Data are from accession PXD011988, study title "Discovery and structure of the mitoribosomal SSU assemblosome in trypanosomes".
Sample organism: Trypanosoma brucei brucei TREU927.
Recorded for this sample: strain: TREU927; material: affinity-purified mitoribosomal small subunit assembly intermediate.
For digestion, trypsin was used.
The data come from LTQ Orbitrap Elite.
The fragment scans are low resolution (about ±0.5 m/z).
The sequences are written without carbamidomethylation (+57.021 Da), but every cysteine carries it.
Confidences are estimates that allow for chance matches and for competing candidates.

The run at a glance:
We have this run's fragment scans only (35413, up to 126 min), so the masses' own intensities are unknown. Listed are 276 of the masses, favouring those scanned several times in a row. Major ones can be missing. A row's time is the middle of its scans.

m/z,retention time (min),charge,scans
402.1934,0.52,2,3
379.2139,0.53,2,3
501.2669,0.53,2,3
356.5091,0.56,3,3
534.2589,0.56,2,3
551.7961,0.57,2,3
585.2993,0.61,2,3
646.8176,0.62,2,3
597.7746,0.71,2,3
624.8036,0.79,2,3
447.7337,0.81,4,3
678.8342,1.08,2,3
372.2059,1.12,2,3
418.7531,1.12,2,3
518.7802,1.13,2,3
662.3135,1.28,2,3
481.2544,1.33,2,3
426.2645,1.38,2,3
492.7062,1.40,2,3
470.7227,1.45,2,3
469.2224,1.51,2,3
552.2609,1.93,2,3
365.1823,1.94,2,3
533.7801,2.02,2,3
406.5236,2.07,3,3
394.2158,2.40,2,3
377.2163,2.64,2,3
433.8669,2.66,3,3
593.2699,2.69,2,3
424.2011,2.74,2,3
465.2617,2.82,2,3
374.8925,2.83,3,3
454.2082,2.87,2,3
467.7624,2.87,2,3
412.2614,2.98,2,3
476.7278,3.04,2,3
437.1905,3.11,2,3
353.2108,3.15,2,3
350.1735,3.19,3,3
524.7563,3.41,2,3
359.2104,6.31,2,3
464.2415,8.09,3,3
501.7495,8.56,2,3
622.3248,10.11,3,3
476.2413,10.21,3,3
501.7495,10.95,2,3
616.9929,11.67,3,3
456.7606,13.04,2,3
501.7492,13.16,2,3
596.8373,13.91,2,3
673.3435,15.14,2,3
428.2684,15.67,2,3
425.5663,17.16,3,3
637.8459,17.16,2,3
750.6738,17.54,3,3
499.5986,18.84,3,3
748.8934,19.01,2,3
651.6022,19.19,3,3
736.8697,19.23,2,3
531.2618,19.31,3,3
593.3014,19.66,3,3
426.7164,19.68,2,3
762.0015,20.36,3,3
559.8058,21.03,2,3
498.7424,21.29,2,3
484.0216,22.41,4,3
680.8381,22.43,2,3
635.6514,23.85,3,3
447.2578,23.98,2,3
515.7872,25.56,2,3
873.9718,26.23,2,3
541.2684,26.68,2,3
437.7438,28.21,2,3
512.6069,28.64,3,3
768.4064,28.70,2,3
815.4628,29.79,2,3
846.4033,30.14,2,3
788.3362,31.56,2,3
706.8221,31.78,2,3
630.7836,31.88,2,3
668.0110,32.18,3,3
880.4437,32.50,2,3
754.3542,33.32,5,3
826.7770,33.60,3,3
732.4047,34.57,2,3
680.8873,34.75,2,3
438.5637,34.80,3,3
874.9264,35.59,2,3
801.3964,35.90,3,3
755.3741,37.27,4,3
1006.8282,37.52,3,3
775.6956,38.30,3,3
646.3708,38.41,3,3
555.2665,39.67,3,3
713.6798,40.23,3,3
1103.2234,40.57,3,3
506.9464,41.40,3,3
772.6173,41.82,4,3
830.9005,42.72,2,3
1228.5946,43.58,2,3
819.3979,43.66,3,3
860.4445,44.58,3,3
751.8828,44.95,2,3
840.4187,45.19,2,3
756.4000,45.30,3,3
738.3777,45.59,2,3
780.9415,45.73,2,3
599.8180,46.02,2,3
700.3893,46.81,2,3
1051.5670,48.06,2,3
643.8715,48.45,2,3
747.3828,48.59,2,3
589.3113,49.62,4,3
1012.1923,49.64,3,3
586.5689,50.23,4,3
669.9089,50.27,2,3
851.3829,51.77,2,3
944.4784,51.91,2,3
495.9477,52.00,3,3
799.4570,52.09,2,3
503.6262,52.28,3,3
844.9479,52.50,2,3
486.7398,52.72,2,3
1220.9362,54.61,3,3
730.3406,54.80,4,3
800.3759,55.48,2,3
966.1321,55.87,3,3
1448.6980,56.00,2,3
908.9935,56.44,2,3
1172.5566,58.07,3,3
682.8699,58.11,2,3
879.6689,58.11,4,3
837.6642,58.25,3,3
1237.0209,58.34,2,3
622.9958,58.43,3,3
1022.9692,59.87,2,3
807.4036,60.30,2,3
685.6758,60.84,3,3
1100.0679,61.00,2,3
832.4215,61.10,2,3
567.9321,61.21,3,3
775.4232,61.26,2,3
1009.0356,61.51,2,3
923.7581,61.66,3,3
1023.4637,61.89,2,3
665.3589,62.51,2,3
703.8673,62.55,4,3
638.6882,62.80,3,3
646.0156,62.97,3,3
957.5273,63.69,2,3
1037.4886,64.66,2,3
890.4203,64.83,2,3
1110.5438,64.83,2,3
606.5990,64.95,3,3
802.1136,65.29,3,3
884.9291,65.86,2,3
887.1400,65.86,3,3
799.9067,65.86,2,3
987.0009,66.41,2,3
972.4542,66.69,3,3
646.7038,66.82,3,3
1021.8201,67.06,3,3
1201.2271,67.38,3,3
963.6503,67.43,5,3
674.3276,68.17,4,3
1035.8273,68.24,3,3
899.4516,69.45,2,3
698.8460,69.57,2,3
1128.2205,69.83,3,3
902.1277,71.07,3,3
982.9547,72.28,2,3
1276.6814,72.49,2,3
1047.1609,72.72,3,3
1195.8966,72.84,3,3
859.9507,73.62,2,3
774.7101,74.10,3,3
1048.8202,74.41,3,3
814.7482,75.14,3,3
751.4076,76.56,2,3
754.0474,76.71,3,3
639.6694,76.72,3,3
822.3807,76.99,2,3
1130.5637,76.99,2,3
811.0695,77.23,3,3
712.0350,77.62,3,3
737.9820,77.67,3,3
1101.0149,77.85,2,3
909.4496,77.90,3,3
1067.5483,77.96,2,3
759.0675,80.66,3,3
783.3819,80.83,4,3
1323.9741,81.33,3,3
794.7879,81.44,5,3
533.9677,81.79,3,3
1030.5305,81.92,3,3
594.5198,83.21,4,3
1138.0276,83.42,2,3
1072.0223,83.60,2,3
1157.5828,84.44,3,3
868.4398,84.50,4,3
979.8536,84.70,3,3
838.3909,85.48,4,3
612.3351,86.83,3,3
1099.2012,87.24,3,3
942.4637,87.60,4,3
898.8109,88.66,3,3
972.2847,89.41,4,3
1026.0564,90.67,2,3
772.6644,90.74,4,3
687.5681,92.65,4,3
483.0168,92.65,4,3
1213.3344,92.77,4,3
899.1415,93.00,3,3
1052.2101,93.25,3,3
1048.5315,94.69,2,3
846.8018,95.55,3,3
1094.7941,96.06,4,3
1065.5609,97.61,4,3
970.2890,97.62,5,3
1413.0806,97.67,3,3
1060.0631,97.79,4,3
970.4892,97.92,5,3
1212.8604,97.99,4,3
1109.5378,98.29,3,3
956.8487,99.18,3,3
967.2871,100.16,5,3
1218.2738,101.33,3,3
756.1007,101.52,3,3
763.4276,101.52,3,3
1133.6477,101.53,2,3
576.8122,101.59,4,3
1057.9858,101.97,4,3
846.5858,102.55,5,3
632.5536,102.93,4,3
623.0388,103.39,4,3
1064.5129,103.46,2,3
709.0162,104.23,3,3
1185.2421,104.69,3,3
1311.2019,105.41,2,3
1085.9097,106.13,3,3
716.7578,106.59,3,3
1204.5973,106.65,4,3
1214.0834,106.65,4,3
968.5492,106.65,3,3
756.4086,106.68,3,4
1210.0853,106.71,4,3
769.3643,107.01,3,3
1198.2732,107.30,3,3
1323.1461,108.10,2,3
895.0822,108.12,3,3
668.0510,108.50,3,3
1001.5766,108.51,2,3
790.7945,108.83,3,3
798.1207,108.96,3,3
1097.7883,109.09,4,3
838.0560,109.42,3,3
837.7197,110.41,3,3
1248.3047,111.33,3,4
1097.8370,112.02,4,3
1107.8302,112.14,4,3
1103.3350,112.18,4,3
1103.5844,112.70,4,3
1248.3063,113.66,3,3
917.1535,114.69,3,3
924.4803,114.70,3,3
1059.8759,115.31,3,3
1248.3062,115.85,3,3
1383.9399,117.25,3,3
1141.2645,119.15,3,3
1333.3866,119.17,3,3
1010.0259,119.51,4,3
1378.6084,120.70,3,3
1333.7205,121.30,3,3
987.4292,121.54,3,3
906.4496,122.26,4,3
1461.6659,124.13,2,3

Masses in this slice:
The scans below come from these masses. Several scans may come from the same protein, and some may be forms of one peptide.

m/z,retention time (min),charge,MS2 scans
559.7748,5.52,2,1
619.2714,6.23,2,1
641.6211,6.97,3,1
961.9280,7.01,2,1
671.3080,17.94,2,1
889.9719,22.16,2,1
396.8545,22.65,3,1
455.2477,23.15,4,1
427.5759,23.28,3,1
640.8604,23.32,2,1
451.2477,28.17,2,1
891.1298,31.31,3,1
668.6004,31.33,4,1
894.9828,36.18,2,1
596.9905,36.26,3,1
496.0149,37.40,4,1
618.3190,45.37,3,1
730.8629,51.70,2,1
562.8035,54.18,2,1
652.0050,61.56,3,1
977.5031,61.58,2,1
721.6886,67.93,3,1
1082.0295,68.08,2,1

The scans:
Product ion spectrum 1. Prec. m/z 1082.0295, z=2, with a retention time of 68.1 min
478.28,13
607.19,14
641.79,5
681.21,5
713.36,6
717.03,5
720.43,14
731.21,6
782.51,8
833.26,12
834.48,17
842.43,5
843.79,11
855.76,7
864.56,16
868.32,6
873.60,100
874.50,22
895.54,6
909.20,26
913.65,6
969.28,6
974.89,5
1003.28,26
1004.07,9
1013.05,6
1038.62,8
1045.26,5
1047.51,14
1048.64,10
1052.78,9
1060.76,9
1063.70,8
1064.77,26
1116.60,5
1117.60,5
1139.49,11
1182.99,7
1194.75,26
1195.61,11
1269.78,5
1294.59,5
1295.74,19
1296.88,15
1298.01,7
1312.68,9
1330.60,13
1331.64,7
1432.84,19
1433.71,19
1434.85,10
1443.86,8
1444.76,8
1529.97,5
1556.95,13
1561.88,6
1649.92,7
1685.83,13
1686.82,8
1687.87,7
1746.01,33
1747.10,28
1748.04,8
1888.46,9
Peptide matches:
1. ASGMAPSEHTFTILLEAMEK	0.99
Protein: Kinetoplast ribosomal PPR-repeat containing protein 3 (Tb04.3I12.210, Q583F7)
Ions assigned:
ion	m/z
y(15)(2+)	873.60
y(15)	1746.01
y(15) isotope	1747.10
y(16)(2+)	909.20
y(18)(2+)	1003.28
y(10)	1194.75
y(12)	1432.84
y(12) isotope	1433.71
y(11)	1295.74
y(15)-H2O(2+)	864.56
y(11) isotope	1296.88
y(5)	607.19
y(9)	1047.51
y(6)	720.43
b(16)	1685.83
y(4)	478.28
b(15)	1556.95
b(13)	1330.60
y(7)	833.26
b(16)(2+)	843.79
y(10) isotope	1195.61
y(9) isotope	1048.64
b(13)-H2O	1312.68
b(14) isotope	1444.76
b(16) isotope	1686.82
b(14)	1443.86
b(13) isotope	1331.64
b(9)	868.32
y(13)	1561.88
b(8)-H2O	713.36
b(8)	731.21
b(10)	969.28
b(11)	1116.60
y(12)(2+)	717.03

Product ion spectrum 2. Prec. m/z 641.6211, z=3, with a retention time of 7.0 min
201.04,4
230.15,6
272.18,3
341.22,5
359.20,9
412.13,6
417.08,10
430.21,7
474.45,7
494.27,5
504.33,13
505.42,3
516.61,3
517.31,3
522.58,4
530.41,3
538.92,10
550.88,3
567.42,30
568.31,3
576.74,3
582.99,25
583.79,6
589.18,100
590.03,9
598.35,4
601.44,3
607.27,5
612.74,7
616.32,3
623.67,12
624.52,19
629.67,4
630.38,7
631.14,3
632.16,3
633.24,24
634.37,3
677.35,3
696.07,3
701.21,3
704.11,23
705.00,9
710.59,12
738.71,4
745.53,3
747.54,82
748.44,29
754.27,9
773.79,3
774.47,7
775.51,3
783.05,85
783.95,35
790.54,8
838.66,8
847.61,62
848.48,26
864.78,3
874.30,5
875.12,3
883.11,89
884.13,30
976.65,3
Peptide matches:
1. SAAEASCIGEDKAESGNAR	0.99
Protein: Kinetoplast ribosomal PPR-repeat containing protein 3 (Tb04.3I12.210, Q583F7)
Ions assigned:
ion	m/z
y(17)(3+)	589.18
y(17)(2+)	883.11
y(15)(2+)	783.05
y(14)(2+)	747.54
y(16)(2+)	847.61
y(11)(2+)	567.42
y(6)	633.24
y(13)(2+)	704.11
y(5)	504.33
y(12)(2+)	623.67
b(14)(2+)	710.59
y(10)(2+)	538.92
y(4) or y(8)(2+)	417.08
b(15)(2+)	754.27
b(4)	359.20
b(8)	790.54
b(5)	430.21
y(9)(2+)	474.45
b(3)	230.15
b(4)-H2O	341.22
y(6)-NH3	616.32
b(6)	517.31
y(6) isotope	634.37
b(7)	677.35
y(5) isotope	505.42

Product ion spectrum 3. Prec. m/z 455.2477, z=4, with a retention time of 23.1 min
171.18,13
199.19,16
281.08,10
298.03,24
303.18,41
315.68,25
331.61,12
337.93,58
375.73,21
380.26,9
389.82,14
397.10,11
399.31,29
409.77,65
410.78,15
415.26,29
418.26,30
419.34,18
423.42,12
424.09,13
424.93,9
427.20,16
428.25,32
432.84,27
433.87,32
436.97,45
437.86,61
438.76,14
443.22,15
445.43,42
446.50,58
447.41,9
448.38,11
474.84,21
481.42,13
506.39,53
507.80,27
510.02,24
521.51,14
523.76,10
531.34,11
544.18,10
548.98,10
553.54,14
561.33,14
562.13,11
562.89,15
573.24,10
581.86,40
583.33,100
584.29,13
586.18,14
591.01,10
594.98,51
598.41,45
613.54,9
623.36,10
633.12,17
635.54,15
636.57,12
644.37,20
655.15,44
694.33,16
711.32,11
Peptide matches:
1. CHVLLALHDEVIDKR	0.99
Protein: Kinetoplast ribosomal PPR-repeat containing protein 3 (Tb04.3I12.210, Q583F7)
Ions assigned:
ion	m/z
y(7)(2+)	437.86
y(8)(3+)	337.93
y(8)(2+)	506.39
b(10)(2+)	594.98
y(10)(2+)	598.41
y(11)(2+)	655.15
y(2)	303.18
y(3)	418.26
b(2)	298.03
b(11)(2+)	644.37
b(6)	694.33
b(3)(2+)	199.19
y(9)(2+)	562.89
y(4)	531.34
y(12)(2+)	711.32
b(3)	397.10
b(5)	623.36

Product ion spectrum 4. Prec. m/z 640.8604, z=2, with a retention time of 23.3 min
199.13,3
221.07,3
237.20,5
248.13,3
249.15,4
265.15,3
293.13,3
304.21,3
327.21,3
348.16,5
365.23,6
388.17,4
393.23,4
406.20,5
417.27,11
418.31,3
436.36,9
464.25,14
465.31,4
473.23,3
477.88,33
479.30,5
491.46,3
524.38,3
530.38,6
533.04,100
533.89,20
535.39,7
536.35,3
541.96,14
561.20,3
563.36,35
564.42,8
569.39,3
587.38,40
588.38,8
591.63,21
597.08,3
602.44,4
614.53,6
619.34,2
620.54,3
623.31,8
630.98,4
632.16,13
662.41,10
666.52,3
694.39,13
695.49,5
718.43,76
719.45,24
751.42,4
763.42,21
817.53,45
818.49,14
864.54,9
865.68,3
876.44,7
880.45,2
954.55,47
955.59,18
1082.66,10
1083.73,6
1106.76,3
Peptide matches:
1. VVQHVMGILER	0.99
Protein: Kinetoplast ribosomal PPR-repeat containing protein 3 (Tb04.3I12.210, Q583F7)
Ions assigned:
ion	m/z
y(9)-H2O(2+)	533.04
y(6)	718.43
y(8)	954.55
y(7)	817.53
y(5)	587.38
b(5)	563.36
y(8)(2+)	477.88
y(6) isotope	719.45
y(10)(2+)	591.63
y(8) isotope	955.59
b(4)	464.25
y(9)(2+)	541.96
y(7) isotope	818.49
prec-H2O(2+)	632.16
b(6)	694.39
y(3)	417.27
y(9)	1082.66
b(8)	864.54
a(4)	436.36
y(5) isotope	588.38
b(5) isotope	564.42
a(5)	535.39
y(9) isotope	1083.73
y(4)	530.38
b(6) isotope	695.49
b(7)	751.42
b(4) isotope	465.31
b(10)	1106.76
b(8) isotope	865.68
y(2)	304.21
b(3)	327.21
y(3) isotope	418.31
b(2)	199.13
y(5)-H2O	569.39

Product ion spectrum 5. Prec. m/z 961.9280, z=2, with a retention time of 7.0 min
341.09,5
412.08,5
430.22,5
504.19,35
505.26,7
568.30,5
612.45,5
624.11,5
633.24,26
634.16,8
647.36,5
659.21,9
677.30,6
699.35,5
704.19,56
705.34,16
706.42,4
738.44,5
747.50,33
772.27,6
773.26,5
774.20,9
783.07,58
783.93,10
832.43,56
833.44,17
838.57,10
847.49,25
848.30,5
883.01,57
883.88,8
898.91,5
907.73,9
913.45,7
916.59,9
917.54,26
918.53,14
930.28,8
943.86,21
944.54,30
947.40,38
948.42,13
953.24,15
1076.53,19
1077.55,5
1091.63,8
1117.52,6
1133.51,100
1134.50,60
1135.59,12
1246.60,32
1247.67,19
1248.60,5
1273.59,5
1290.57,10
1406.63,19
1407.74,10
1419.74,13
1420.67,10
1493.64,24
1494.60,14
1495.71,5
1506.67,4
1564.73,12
The same neutral mass as scan 2, at another charge and at about the same time. Shared peaks include that scan's b(5), b(7), y(5), y(6), y(14)(2+), y(15)(2+) and y(17)(2+).
Peptide matches:
1. SAAEASCIGEDKAESGNAR	0.99
Protein: Kinetoplast ribosomal PPR-repeat containing protein 3 (Tb04.3I12.210, Q583F7)
Ions assigned:
ion	m/z
y(11)	1133.51
y(11) isotope	1134.50
y(15)(2+)	783.07
y(17)(2+)	883.01
y(8)	832.43
y(7)	704.19
y(9)	947.40
y(5)	504.19
y(14)(2+)	747.50
y(12)	1246.60
y(6)	633.24
y(16)(2+) or b(9)	847.49
y(14)	1493.64
y(12) isotope	1247.67
y(13)	1406.63
y(10)	1076.53
y(8) isotope	833.44
y(7) isotope	705.34
prec-H2O(2+)	953.24
y(14) isotope	1494.60
b(14)	1419.74
y(9) isotope	948.42
y(15)	1564.73
y(13) isotope	1407.74
y(16)-H2O(2+)	838.57
b(14) isotope	1420.67
b(13)	1290.57
b(7)-H2O	659.21
y(6) isotope	634.16
y(5) isotope	505.26
b(7)	677.30
b(8)-H2O	772.27
b(13)-NH3	1273.59
b(5)-H2O	412.08
y(14)-H2O(2+)	738.44
y(10) isotope	1077.55
b(5)	430.22
b(4)-H2O	341.09
b(15)	1506.67

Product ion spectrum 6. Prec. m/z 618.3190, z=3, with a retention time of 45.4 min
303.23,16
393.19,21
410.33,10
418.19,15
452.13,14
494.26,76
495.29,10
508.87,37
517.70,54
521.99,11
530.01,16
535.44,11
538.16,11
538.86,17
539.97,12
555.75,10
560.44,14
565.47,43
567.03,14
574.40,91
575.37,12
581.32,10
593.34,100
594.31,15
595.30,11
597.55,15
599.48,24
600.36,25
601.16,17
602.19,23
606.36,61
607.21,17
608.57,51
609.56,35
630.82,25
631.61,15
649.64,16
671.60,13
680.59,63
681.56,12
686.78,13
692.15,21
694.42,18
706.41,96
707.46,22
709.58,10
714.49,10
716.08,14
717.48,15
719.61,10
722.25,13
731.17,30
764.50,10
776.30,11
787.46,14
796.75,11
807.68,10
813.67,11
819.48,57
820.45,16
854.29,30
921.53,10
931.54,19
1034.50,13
Peptide matches:
1. LNRYEEASALLVTMDK	0.99
Protein: Kinetoplast ribosomal PPR-repeat containing protein 3 (Tb04.3I12.210, Q583F7)
Ions assigned:
ion	m/z
y(5)	593.34
y(6)	706.41
b(10)(2+)	574.40
y(4)	494.26
b(12)(2+)	680.59
y(7)	819.48
b(9)(2+)	517.70
b(10)-H2O(2+)	565.47
b(9)-H2O(2+)	508.87
b(13)(2+)	731.17
b(11)(2+)	630.82
y(6) isotope	707.46
y(3)	393.19
y(7) isotope	820.45
y(5) isotope	594.31
b(14)-H2O(2+) or b(6)-H2O	787.46
b(9)	1034.50
y(14)(2+)	813.67
y(4) isotope	495.29

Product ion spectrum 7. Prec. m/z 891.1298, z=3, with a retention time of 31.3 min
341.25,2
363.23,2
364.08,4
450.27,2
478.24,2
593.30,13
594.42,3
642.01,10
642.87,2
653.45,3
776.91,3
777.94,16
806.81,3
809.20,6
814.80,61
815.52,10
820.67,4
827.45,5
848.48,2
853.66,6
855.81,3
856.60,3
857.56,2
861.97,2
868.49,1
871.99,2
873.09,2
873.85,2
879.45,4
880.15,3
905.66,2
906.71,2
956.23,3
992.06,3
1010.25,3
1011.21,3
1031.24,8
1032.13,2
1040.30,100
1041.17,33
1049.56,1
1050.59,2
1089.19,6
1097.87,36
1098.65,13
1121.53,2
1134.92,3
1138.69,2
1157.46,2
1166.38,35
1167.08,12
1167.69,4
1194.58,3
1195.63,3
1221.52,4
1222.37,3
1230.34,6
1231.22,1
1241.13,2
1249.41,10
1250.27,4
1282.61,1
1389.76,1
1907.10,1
Peptide matches:
1. LVQHDPATVVTLDSQREELHLDR	0.99
Protein: Kinetoplast ribosomal PPR-repeat containing protein 3 (Tb04.3I12.210, Q583F7)
Ions assigned:
ion	m/z
y(18)(2+)	1040.30
y(21)-H2O(3+) or y(21)-NH3(3+)	814.80
y(19)(2+)	1097.87
y(20)(2+)	1166.38
y(20)(3+)	777.94
b(5)	593.30
y(10)(2+)	642.01
b(22)(2+)	1249.41
y(18)-H2O(2+)	1031.24
y(21)(2+)	1230.34
y(22)(3+)	853.66
y(21)(3+)	820.67
b(18)(2+)	1010.25
y(16)(2+)	956.23
y(9)	1195.63
b(5) isotope	594.42
y(14)(2+)	855.81
y(5)	653.45
b(4)	478.24
b(3)	341.25
a(4)	450.27
b(13)	1389.76

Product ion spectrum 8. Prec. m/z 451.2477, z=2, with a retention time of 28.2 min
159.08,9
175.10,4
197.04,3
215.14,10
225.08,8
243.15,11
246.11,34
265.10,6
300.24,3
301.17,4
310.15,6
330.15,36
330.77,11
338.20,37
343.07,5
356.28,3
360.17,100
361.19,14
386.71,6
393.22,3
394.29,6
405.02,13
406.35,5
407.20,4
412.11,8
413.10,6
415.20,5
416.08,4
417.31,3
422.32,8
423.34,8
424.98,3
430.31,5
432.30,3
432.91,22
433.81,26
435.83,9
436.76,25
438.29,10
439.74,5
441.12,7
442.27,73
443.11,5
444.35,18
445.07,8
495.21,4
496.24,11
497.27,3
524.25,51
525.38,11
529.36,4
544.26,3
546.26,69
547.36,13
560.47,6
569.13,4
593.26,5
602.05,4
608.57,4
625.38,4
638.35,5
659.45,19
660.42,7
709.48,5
Peptide matches:
1. ELLWNAR	0.98
Protein: Kinetoplast ribosomal PPR-repeat containing protein 3 (Tb04.3I12.210, Q583F7)
Ions assigned:
ion	m/z
y(3)	360.17
prec-H2O(2+)	442.27
y(4)	546.26
b(4)-H2O	524.25
b(3)-H2O	338.20
y(5)(2+)	330.15
y(2)	246.11
y(5)	659.45
y(3) isotope	361.19
y(4) isotope	547.36
b(4)-H2O isotope	525.38
b(2)	243.15
a(2)	215.14
W immonium	159.08
b(2)-H2O	225.08
y(5) isotope	660.42
y(6)(2+)	386.71
b(5)-H2O	638.35
y(1)	175.10
b(3)	356.28

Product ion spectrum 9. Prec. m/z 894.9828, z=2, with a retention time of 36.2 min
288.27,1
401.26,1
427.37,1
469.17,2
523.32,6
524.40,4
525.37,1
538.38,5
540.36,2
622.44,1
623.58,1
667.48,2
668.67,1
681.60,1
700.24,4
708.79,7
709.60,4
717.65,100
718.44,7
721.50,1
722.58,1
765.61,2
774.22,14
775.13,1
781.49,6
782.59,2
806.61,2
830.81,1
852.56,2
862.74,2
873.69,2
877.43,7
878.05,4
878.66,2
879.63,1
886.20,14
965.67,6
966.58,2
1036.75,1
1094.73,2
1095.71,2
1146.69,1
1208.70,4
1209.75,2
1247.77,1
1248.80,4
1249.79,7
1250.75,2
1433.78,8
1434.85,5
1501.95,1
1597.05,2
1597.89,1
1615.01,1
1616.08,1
Peptide matches:
1. ELLPQNEALNEHIIR	0.99
Protein: Kinetoplast ribosomal PPR-repeat containing protein 3 (Tb04.3I12.210, Q583F7)
Ions assigned:
ion	m/z
y(12)(2+)	717.65
prec-H2O(2+)	886.20
y(13)(2+)	774.22
y(12)	1433.78
b(8)-H2O	877.43
y(8)	965.67
y(6)	781.49
y(12) isotope	1434.85
y(4)	538.38
y(10)	1208.70
y(10) isotope	1209.75
y(8) isotope	966.58
y(6) isotope	782.59
y(2)	288.27

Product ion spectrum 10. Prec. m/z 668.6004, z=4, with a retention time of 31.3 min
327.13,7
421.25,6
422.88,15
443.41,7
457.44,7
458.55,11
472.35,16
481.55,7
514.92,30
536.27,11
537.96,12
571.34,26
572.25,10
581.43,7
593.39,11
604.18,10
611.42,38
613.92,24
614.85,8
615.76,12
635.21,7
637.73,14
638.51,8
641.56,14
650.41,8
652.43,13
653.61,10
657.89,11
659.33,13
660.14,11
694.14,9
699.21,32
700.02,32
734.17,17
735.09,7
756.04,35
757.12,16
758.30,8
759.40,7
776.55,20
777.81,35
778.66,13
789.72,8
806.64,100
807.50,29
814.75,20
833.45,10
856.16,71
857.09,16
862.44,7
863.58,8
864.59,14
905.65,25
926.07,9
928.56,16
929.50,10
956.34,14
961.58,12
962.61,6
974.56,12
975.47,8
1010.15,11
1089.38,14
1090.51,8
The same neutral mass as scan 7, at another charge and at about the same time. Shared peaks include that scan's b(5), b(18)(2+), y(14)(2+), y(16)(2+) and y(20)(3+).
Peptide matches:
1. LVQHDPATVVTLDSQREELHLDR	0.99
Protein: Kinetoplast ribosomal PPR-repeat containing protein 3 (Tb04.3I12.210, Q583F7)
Ions assigned:
ion	m/z
y(13)(2+)	806.64
y(14)(2+)	856.16
y(20)(3+)	777.81
y(12)(2+)	756.04
y(11)(2+)	699.21
y(15)(2+)	905.65
y(16)(2+)	956.34
b(12)(2+) or y(16)(3+)	637.73
b(9)	961.58
b(5)	593.39
b(18)(2+)	1010.15
y(15)(3+)	604.18
y(5)(2+)	327.13
b(9)(2+)	481.55
b(11)(2+)	581.43
b(8)	862.44
b(9) isotope	962.61

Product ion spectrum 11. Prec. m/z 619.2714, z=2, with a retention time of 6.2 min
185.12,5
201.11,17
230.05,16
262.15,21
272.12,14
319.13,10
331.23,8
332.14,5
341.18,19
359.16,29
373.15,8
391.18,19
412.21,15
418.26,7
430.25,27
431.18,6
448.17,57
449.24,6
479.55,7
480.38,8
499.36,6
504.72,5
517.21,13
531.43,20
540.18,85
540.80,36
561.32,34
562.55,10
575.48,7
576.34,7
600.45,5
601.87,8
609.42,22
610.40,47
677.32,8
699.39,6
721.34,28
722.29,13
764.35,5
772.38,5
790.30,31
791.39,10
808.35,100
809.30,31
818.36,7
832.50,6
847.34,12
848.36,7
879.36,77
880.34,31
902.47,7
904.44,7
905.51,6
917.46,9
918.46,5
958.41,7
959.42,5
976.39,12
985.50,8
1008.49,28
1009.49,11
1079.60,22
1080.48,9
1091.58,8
Against scan 5, this peptide measures about 685.31 Da lighter. Shared peaks include scan 5's b(5) and b(7). Moved by the same mass: scan 5's y(9) to 262.15 (y(2) here), y(10) to 391.18 (y(3) here), y(11) to 448.17 (y(4) here), y(12) to 561.32 (y(5) here), y(13) to 721.34 (y(6) here).
Peptide matches:
1. SAAEASCIGEDK	0.99
Protein: Kinetoplast ribosomal PPR-repeat containing protein 3 (Tb04.3I12.210, Q583F7)
Ions assigned:
ion	m/z
y(7)	808.35
y(10)(2+)	540.18
y(8)	879.36
y(4)	448.17
prec-H2O(2+)	610.40
y(5)	561.32
y(7) isotope	809.30
b(8)	790.30
y(8) isotope	880.34
b(4)	359.16
y(9)	1008.49
y(6)	721.34
b(5)	430.25
y(10)	1079.60
y(2)	262.15
y(10)-H2O(2+)	531.43
y(3)	391.18
b(4)-H2O	341.18
b(3)	230.05
b(5)-H2O	412.21
b(6)	517.21
y(6) isotope	722.29
b(9)	847.34
b(10)	976.39
y(9) isotope	1009.49
b(8) isotope	791.39
y(10) isotope	1080.48
b(11)	1091.58
a(4)	331.23
b(7)	677.32
y(3)-H2O	373.15
b(9) isotope	848.36
b(10)-H2O	958.41
b(6)-H2O	499.36
y(4) isotope	449.24
b(8)-H2O	772.38
y(9)(2+)	504.72

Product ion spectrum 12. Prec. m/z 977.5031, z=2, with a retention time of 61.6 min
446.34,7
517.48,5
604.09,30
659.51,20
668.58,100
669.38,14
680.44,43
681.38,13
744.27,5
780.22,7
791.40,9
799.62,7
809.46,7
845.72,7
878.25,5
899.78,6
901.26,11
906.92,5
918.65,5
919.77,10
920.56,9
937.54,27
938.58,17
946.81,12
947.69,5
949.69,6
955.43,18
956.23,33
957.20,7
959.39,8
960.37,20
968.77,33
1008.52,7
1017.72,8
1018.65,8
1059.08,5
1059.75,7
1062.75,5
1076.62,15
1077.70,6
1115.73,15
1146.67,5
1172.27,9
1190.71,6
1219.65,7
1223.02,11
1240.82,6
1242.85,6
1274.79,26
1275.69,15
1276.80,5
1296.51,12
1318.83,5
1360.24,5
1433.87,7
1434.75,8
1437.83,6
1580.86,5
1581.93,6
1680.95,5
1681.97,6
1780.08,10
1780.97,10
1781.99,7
Peptide matches:
1. GVTVFDELRQEYATAVR	0.99
Protein: Kinetoplast ribosomal PPR-repeat containing protein 3 (Tb04.3I12.210, Q583F7)
Ions assigned:
ion	m/z
y(11)(2+)	668.58
y(6)	680.44
prec-H2O(2+)	968.77
y(10)(2+)	604.09
y(8)	937.54
b(11)	1274.79
y(11)-H2O(2+)	659.51
y(8) isotope	938.58
b(11) isotope	1275.69
y(9)-NH3	1076.62
y(6) isotope	681.38
b(16)	1780.08
b(16) isotope	1780.97
y(7)-H2O	791.40
b(9)	1017.72
y(12)-NH3 isotope	1434.75
y(12)-NH3	1433.87
y(7)	809.46
y(13)(2+)	799.62
y(4)	446.34
b(12)	1437.83
a(14)	1581.93
y(9)-NH3 isotope	1077.70
y(15)(2+)	899.78
y(13)-NH3	1580.86
y(11)-NH3	1318.83
b(15)	1680.95
y(5)	517.48

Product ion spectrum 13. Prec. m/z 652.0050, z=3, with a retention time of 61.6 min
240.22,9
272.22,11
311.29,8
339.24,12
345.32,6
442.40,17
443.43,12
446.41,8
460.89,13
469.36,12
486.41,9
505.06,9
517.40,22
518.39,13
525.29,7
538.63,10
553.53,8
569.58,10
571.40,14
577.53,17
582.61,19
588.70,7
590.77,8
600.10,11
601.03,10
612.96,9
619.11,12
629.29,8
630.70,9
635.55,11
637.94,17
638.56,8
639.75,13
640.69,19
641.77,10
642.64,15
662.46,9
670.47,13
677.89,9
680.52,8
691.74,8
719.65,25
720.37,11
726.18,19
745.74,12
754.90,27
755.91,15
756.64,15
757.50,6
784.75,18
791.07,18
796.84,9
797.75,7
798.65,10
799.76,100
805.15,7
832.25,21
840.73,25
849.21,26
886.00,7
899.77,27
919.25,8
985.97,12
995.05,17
The same neutral mass as scan 12, in a different charge state and at about the same time. The peaks in common include scan 12's y(4), y(5), y(6), y(13)(2+) and y(15)(2+).
Peptide matches:
1. GVTVFDELRQEYATAVR	0.99
Protein: Kinetoplast ribosomal PPR-repeat containing protein 3 (Tb04.3I12.210, Q583F7)
Ions assigned:
ion	m/z
y(13)(2+)	799.76
y(15)(2+)	899.77
b(13)(2+)	754.90
y(14)(2+)	849.21
b(12)(2+)	719.65
y(5)	517.40
y(12)(2+)	726.18
b(11)(2+)	637.94
y(8)(2+)	469.36
b(4)-H2O	339.24
b(3)-H2O	240.22
y(4)	446.41
y(6)	680.52
y(3)	345.32

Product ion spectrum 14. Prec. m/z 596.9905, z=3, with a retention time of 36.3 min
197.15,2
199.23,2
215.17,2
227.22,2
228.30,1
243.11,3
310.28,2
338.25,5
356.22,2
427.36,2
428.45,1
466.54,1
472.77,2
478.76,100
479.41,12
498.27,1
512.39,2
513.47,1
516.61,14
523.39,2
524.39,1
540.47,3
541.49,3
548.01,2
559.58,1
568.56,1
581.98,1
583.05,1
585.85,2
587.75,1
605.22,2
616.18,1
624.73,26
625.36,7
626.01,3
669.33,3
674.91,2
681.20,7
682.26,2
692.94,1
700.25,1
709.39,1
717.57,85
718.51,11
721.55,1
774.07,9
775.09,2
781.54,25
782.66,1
The same neutral mass as scan 9, in a different charge state and at about the same time. The peaks in common include scan 9's y(6), y(12)(2+) and y(13)(2+).
Peptide matches:
1. ELLPQNEALNEHIIR	0.90
Protein: Kinetoplast ribosomal PPR-repeat containing protein 3 (Tb04.3I12.210, Q583F7)
Ions assigned:
ion	m/z
y(12)(3+)	478.76
y(12)(2+)	717.57
y(6)	781.54
y(13)(3+)	516.61
y(13)(2+)	774.07
b(3)-H2O	338.25
b(2)	243.11
b(3)	356.22
y(9)(2+)	548.01
y(6) isotope	782.66

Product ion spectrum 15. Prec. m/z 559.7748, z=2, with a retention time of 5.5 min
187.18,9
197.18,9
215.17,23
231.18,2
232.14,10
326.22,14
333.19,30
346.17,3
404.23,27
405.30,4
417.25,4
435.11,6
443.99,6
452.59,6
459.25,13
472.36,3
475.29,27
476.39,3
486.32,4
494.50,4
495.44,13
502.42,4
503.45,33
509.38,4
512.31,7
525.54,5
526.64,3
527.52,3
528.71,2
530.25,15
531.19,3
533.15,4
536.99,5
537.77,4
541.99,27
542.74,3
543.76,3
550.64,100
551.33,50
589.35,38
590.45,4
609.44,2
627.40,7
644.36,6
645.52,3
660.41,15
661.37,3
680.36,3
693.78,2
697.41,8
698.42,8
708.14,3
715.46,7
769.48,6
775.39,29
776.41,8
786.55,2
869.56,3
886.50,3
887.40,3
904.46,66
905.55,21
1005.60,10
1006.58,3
Peptide matches:
1. ITEDANAATGR	0.99
Protein: Kinetoplast ribosomal PPR-repeat containing protein 3 (Tb04.3I12.210, Q583F7)
Ions assigned:
ion	m/z
prec-H2O(2+)	550.64
y(9)	904.46
y(6)	589.35
y(10)(2+)	503.45
y(3)	333.19
y(8)	775.39
y(5)	475.29
y(4)	404.23
b(2)	215.17
y(9) isotope	905.55
b(5)	530.25
y(7)	660.41
b(3)-H2O	326.22
b(4)	459.25
y(2)	232.14
y(10)	1005.60
b(2)-H2O	197.18
a(2)	187.18
b(7)-NH3	698.42
y(8) isotope	776.41
b(7)-H2O	697.41
b(7)	715.46
b(5)-H2O	512.31
b(6)	644.36
y(6) isotope	590.45
y(4) isotope	405.30
y(10) isotope	1006.58
y(5) isotope	476.39
y(9)-H2O	886.50
b(5) isotope	531.19
y(7) isotope	661.37
b(6) isotope	645.52

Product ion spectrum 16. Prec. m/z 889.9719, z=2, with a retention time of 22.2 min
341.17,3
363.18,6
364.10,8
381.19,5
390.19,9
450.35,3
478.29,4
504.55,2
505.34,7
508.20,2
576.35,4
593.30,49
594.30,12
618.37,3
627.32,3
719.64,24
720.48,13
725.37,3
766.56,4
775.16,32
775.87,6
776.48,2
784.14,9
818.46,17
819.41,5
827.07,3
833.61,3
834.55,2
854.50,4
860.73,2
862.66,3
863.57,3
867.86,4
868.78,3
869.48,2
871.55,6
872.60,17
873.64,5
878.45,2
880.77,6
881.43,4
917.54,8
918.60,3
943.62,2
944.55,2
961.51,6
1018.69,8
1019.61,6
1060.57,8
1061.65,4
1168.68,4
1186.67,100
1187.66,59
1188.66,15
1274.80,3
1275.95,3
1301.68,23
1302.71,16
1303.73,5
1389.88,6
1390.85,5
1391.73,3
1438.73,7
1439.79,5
Relative to scan 7, the neutral mass is about 892.44 Da lighter. The peaks in common include that scan's b(3), b(4), b(5) and b(13). Shifted by that mass, divided by the ion's charge: that scan's y(21)(2+) to 784.14 (y(14)(2+) here).
Peptide matches:
1. LVQHDPATVVTLDSQR	0.99
Protein: Kinetoplast ribosomal PPR-repeat containing protein 3 (Tb04.3I12.210, Q583F7)
Ions assigned:
ion	m/z
y(11)	1186.67
y(11) isotope	1187.66
b(5)	593.30
y(14)-H2O(2+)	775.16
y(12)	1301.68
y(7)	818.46
y(12) isotope	1302.71
b(5) isotope	594.30
y(14)(2+)	784.14
y(3)	390.19
b(10)	1060.57
y(8)	917.54
y(9)	1018.69
y(13)	1438.73
y(4)	505.34
b(9)	961.51
b(13)	1389.88
y(7) isotope	819.41
y(13) isotope	1439.79
b(13) isotope	1390.85
b(4)	478.29
y(11)-H2O	1168.68
b(10) isotope	1061.65
b(5)-NH3	576.35
y(8) isotope	918.60
y(5)	618.37
y(15)(2+)	833.61
b(12)	1274.80
b(3)	341.17
b(9)-H2O	943.62

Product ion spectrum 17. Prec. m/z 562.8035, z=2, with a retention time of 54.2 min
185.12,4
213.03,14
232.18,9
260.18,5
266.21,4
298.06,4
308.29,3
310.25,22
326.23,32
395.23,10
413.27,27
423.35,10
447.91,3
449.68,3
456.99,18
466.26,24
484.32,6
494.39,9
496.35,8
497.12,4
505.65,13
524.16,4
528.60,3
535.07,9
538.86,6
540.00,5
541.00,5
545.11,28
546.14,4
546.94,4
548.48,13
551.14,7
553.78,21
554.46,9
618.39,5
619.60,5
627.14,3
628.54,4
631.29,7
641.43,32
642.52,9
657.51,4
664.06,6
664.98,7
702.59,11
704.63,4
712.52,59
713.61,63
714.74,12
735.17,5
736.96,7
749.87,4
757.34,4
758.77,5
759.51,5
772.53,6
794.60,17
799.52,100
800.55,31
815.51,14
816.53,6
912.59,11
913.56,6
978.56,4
Peptide matches:
1. DPLSAFAIYK	0.99
Protein: Kinetoplast ribosomal PPR-repeat containing protein 3 (Tb04.3I12.210, Q583F7)
Ions assigned:
ion	m/z
y(7)	799.52
y(6)	712.52
y(5)	641.43
b(3)	326.23
y(7) isotope	800.55
b(4)	413.27
b(5)-H2O	466.26
y(2)	310.25
prec-H2O(2+)	553.78
y(8)(2+)	456.99
b(8)	815.51
b(2)	213.03
y(9)(2+)	505.65
y(8)	912.59
y(3)	423.35
b(4)-H2O	395.23
y(4)	494.39
y(5) isotope	642.52
b(6)	631.29
b(8) isotope	816.53
y(8) isotope	913.56
b(5)	484.32
a(2)	185.12
b(9)	978.56
b(3)-H2O	308.29

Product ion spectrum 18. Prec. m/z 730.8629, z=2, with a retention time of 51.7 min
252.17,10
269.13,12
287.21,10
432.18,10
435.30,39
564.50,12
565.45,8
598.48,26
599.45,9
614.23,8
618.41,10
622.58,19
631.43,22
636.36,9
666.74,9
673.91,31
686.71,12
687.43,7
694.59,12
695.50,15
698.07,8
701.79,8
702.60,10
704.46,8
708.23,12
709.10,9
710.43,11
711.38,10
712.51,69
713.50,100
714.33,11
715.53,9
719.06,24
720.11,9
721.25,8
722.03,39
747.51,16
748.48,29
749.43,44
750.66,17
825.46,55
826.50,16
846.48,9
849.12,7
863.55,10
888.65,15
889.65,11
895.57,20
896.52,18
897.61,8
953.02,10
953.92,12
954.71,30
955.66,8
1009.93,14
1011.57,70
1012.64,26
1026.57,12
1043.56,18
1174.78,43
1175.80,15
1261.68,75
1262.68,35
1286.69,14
Peptide matches:
1. AQSYGELNYFLR	0.99
Protein: Kinetoplast ribosomal PPR-repeat containing protein 3 (Tb04.3I12.210, Q583F7)
Ions assigned:
ion	m/z
y(10)	1261.68
y(8)	1011.57
y(5)	712.51
y(6)	825.46
b(7)	749.43
y(9)	1174.78
prec-H2O(2+)	722.03
y(3)	435.30
y(10) isotope	1262.68
y(7)	954.71
y(8) isotope	1012.64
y(4)	598.48
y(10)(2+)	631.43
y(6) isotope	826.50
y(11)(2+) or y(5)-NH3	695.50
y(9) isotope	1175.80
b(11)	1286.69
b(3)-H2O	269.13
b(9)	1026.57
b(8)	863.55
b(3)	287.21
b(4)-H2O	432.18
b(6)-H2O	618.41
b(8)-NH3	846.48
b(6)	636.36
y(4) isotope	599.45
y(7) isotope	955.66

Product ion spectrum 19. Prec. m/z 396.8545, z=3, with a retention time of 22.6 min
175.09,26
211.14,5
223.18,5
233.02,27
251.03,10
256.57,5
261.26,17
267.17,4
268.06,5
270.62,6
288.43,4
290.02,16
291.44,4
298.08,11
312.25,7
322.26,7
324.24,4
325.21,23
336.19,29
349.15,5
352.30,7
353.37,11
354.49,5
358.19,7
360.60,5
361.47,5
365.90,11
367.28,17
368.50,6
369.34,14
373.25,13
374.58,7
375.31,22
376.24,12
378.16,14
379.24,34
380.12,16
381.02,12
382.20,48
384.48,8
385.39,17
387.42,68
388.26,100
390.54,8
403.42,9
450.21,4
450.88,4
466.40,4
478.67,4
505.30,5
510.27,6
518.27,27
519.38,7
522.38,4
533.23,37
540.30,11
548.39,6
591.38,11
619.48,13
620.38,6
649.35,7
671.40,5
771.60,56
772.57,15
Peptide matches:
1. AHSLMMDLDR	0.85
Protein: Kinetoplast ribosomal PPR-repeat containing protein 3 (Tb04.3I12.210, Q583F7)
Ions assigned:
ion	m/z
b(6)(2+)	336.19
y(4)	518.27
y(1)	175.09
y(5)(2+)	325.21
y(2)	290.02
b(5)	540.30
y(3)	403.42
y(6)(2+)	390.54
y(4) isotope	519.38
y(5)	649.35
b(5)(2+)	270.62
a(3)	268.06
b(6)	671.40
b(8)(2+)	450.21

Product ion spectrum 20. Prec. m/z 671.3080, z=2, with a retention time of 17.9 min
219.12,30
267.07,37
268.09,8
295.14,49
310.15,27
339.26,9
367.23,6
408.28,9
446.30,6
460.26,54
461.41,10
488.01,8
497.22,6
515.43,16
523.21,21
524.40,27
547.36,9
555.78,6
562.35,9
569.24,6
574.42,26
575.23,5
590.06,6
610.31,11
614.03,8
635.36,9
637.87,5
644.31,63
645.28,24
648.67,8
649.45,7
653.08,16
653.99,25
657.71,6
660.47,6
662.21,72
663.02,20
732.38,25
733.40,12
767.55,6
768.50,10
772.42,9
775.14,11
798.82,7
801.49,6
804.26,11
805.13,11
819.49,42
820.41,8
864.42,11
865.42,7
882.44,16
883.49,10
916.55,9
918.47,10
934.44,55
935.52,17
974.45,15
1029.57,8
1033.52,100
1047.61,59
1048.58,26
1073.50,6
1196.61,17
Peptide matches:
1. YMIDSGTNPTSR	0.99
Protein: Kinetoplast ribosomal PPR-repeat containing protein 3 (Tb04.3I12.210, Q583F7)
Ions assigned:
ion	m/z
prec-H2O(2+)	662.21
y(10)	1047.61
y(9)	934.44
y(4)	460.26
b(2)	295.14
y(8)	819.49
a(2)	267.07
y(10)(2+)	524.40
y(10) isotope	1048.58
y(5)	574.42
y(7)	732.38
b(4)	523.21
y(9) isotope	935.52
y(10)-H2O(2+)	515.43
b(8)	882.44
y(7) isotope	733.40
b(5)	610.31
b(8)-H2O	864.42
b(7)	768.50
b(8) isotope	883.49
y(4) isotope	461.41
b(3)	408.28
y(10)-H2O	1029.57
y(8) isotope	820.41
y(8)-H2O	801.49
y(11)(2+)	590.06
y(5) isotope	575.23

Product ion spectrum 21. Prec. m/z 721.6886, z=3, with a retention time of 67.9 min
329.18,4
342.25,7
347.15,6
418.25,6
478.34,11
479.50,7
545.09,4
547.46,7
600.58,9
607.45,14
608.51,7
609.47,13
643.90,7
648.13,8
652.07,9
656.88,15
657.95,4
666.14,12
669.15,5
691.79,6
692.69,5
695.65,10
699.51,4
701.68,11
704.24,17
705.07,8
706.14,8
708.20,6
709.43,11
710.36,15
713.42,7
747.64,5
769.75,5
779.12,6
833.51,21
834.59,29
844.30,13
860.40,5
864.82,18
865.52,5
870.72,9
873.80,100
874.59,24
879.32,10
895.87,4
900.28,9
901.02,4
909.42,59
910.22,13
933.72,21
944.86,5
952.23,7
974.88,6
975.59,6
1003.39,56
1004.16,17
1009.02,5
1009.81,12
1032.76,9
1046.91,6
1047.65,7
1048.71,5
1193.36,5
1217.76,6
The same neutral mass as scan 1, at another charge and at about the same time. Recurring here: that scan's y(4), y(5), y(7), y(9), y(15)(2+), y(16)(2+) and y(18)(2+).
Peptide matches:
1. ASGMAPSEHTFTILLEAMEK	0.99
Protein: Kinetoplast ribosomal PPR-repeat containing protein 3 (Tb04.3I12.210, Q583F7)
Ions assigned:
ion	m/z
y(15)(2+)	873.80
y(16)(2+)	909.42
y(18)(2+)	1003.39
b(16)-H2O(2+)	834.59
y(7)	833.51
b(13)-H2O(2+)	656.88
y(5)	607.45
b(12)(2+)	609.47
b(13)(2+)	666.14
y(4)	478.34
b(17)(2+)	879.32
y(16)-H2O(2+)	900.28
b(12)-H2O(2+) or y(16)-H2O(3+)	600.58
y(5) isotope	608.51
y(9)	1047.65
b(15)(2+)	779.12
b(5)	418.25
b(12)	1217.76
b(4)	347.15
y(9) isotope	1048.71
b(19)(2+)	1009.02
b(4)-H2O	329.18

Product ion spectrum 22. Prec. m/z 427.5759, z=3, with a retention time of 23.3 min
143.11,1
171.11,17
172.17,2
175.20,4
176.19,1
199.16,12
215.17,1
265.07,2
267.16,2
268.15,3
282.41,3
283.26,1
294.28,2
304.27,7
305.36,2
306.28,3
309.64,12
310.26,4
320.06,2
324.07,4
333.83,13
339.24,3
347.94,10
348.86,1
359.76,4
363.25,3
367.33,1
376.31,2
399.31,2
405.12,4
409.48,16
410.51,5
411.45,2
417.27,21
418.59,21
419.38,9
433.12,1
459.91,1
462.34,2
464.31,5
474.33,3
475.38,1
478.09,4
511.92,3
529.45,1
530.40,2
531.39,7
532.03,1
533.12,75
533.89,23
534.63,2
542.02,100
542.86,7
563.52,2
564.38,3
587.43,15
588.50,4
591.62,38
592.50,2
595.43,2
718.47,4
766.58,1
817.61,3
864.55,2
The same neutral mass as scan 4, in a different charge state and at about the same time. Recurring here: that scan's y(2), y(3), y(4), y(5), y(6), y(7), y(9)(2+) and y(10)(2+).
Peptide matches:
1. VVQHVMGILER	0.99
Protein: Kinetoplast ribosomal PPR-repeat containing protein 3 (Tb04.3I12.210, Q583F7)
Ions assigned:
ion	m/z
y(9)(2+)	542.02
y(9)-H2O(2+)	533.12
y(10)(2+)	591.62
y(3)	417.27
a(2)	171.11
y(7)(2+)	409.48
y(5)	587.43
b(2)	199.16
b(6)(2+)	347.94
y(2)	304.27
b(4)	464.31
y(1)	175.20
y(5) isotope	588.50
y(6)(2+)	359.76
y(6)	718.47
b(3)-NH3	310.26
y(7)	817.61
b(5)(2+)	282.41
y(4)	530.40
b(7)(2+)	376.31
b(8)	864.55

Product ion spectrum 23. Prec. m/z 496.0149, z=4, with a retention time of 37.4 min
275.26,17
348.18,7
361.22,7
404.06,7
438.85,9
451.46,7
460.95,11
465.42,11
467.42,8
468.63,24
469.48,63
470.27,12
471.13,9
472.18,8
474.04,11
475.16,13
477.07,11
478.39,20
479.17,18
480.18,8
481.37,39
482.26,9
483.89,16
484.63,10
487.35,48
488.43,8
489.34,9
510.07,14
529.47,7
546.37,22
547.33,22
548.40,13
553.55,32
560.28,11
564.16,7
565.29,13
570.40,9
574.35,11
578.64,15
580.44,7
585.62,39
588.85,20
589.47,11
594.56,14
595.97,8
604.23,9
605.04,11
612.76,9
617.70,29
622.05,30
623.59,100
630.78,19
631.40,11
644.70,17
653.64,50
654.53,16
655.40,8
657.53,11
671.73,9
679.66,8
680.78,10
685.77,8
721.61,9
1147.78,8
Relative to scan 6, this peptide measures about 128.10 Da heavier. Recurring here: scan 6's b(10)(2+), b(11)(2+) and b(12)(2+). Moved by the same mass: scan 6's y(5) to 721.61 (y(6) here).
Peptide matches:
1. LNRYEEASALLVTMDKK	0.99
Protein: Kinetoplast ribosomal PPR-repeat containing protein 3 (Tb04.3I12.210, Q583F7)
Ions assigned:
ion	m/z
y(16)(3+)	623.59
y(12)(2+)	653.64
y(15)(3+)	585.62
y(10)(2+)	553.55
y(5) or b(11)-H2O(2+)	622.05
b(4)	547.33
y(11)(2+)	588.85
b(11)(2+)	630.78
y(2)	275.26
y(9)(2+)	510.07
b(10)(2+)	574.35
b(12)(2+)	680.78
y(5)-H2O	604.23
b(7)(2+)	438.85
y(6)	721.61
b(10)	1147.78
b(4)-H2O	529.47
y(6)(2+)	361.22

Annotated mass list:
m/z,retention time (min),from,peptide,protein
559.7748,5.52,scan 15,ITEDANAATGR,Tb04.3I12.210
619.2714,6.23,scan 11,SAAEASCIGEDK,Tb04.3I12.210
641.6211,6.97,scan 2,SAAEASCIGEDKAESGNAR,Tb04.3I12.210
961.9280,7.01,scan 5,SAAEASCIGEDKAESGNAR,Tb04.3I12.210
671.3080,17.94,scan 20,YMIDSGTNPTSR,Tb04.3I12.210
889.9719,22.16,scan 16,LVQHDPATVVTLDSQR,Tb04.3I12.210
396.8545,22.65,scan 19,AHSLMMDLDR,Tb04.3I12.210
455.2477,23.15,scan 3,CHVLLALHDEVIDKR,Tb04.3I12.210
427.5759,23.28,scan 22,VVQHVMGILER,Tb04.3I12.210
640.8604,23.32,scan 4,VVQHVMGILER,Tb04.3I12.210
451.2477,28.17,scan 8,ELLWNAR,Tb04.3I12.210
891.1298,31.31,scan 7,LVQHDPATVVTLDSQREELHLDR,Tb04.3I12.210
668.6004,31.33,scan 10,LVQHDPATVVTLDSQREELHLDR,Tb04.3I12.210
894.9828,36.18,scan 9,ELLPQNEALNEHIIR,Tb04.3I12.210
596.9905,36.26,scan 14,ELLPQNEALNEHIIR,Tb04.3I12.210
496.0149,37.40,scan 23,LNRYEEASALLVTMDKK,Tb04.3I12.210
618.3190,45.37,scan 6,LNRYEEASALLVTMDK,Tb04.3I12.210
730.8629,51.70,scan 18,AQSYGELNYFLR,Tb04.3I12.210
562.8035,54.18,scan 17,DPLSAFAIYK,Tb04.3I12.210
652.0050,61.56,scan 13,GVTVFDELRQEYATAVR,Tb04.3I12.210
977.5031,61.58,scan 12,GVTVFDELRQEYATAVR,Tb04.3I12.210
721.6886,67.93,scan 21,ASGMAPSEHTFTILLEAMEK,Tb04.3I12.210
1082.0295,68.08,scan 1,ASGMAPSEHTFTILLEAMEK,Tb04.3I12.210

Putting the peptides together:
- Scans 1, 2, 3, 4, 5, 6, 7, 8, 9, 10, 11, 12, 13, 14, 15, 16, 17, 18, 19, 20, 21, 22 and 23: 17 peptides of Kinetoplast ribosomal PPR-repeat containing protein 3 (Tb04.3I12.210, Q583F7). These scans cover residues 77-91, 102-143, 147-153, 178-192, 266-288, 300-309, 400-409, 419-450, 474-507 and 517-527 of its 527 residues.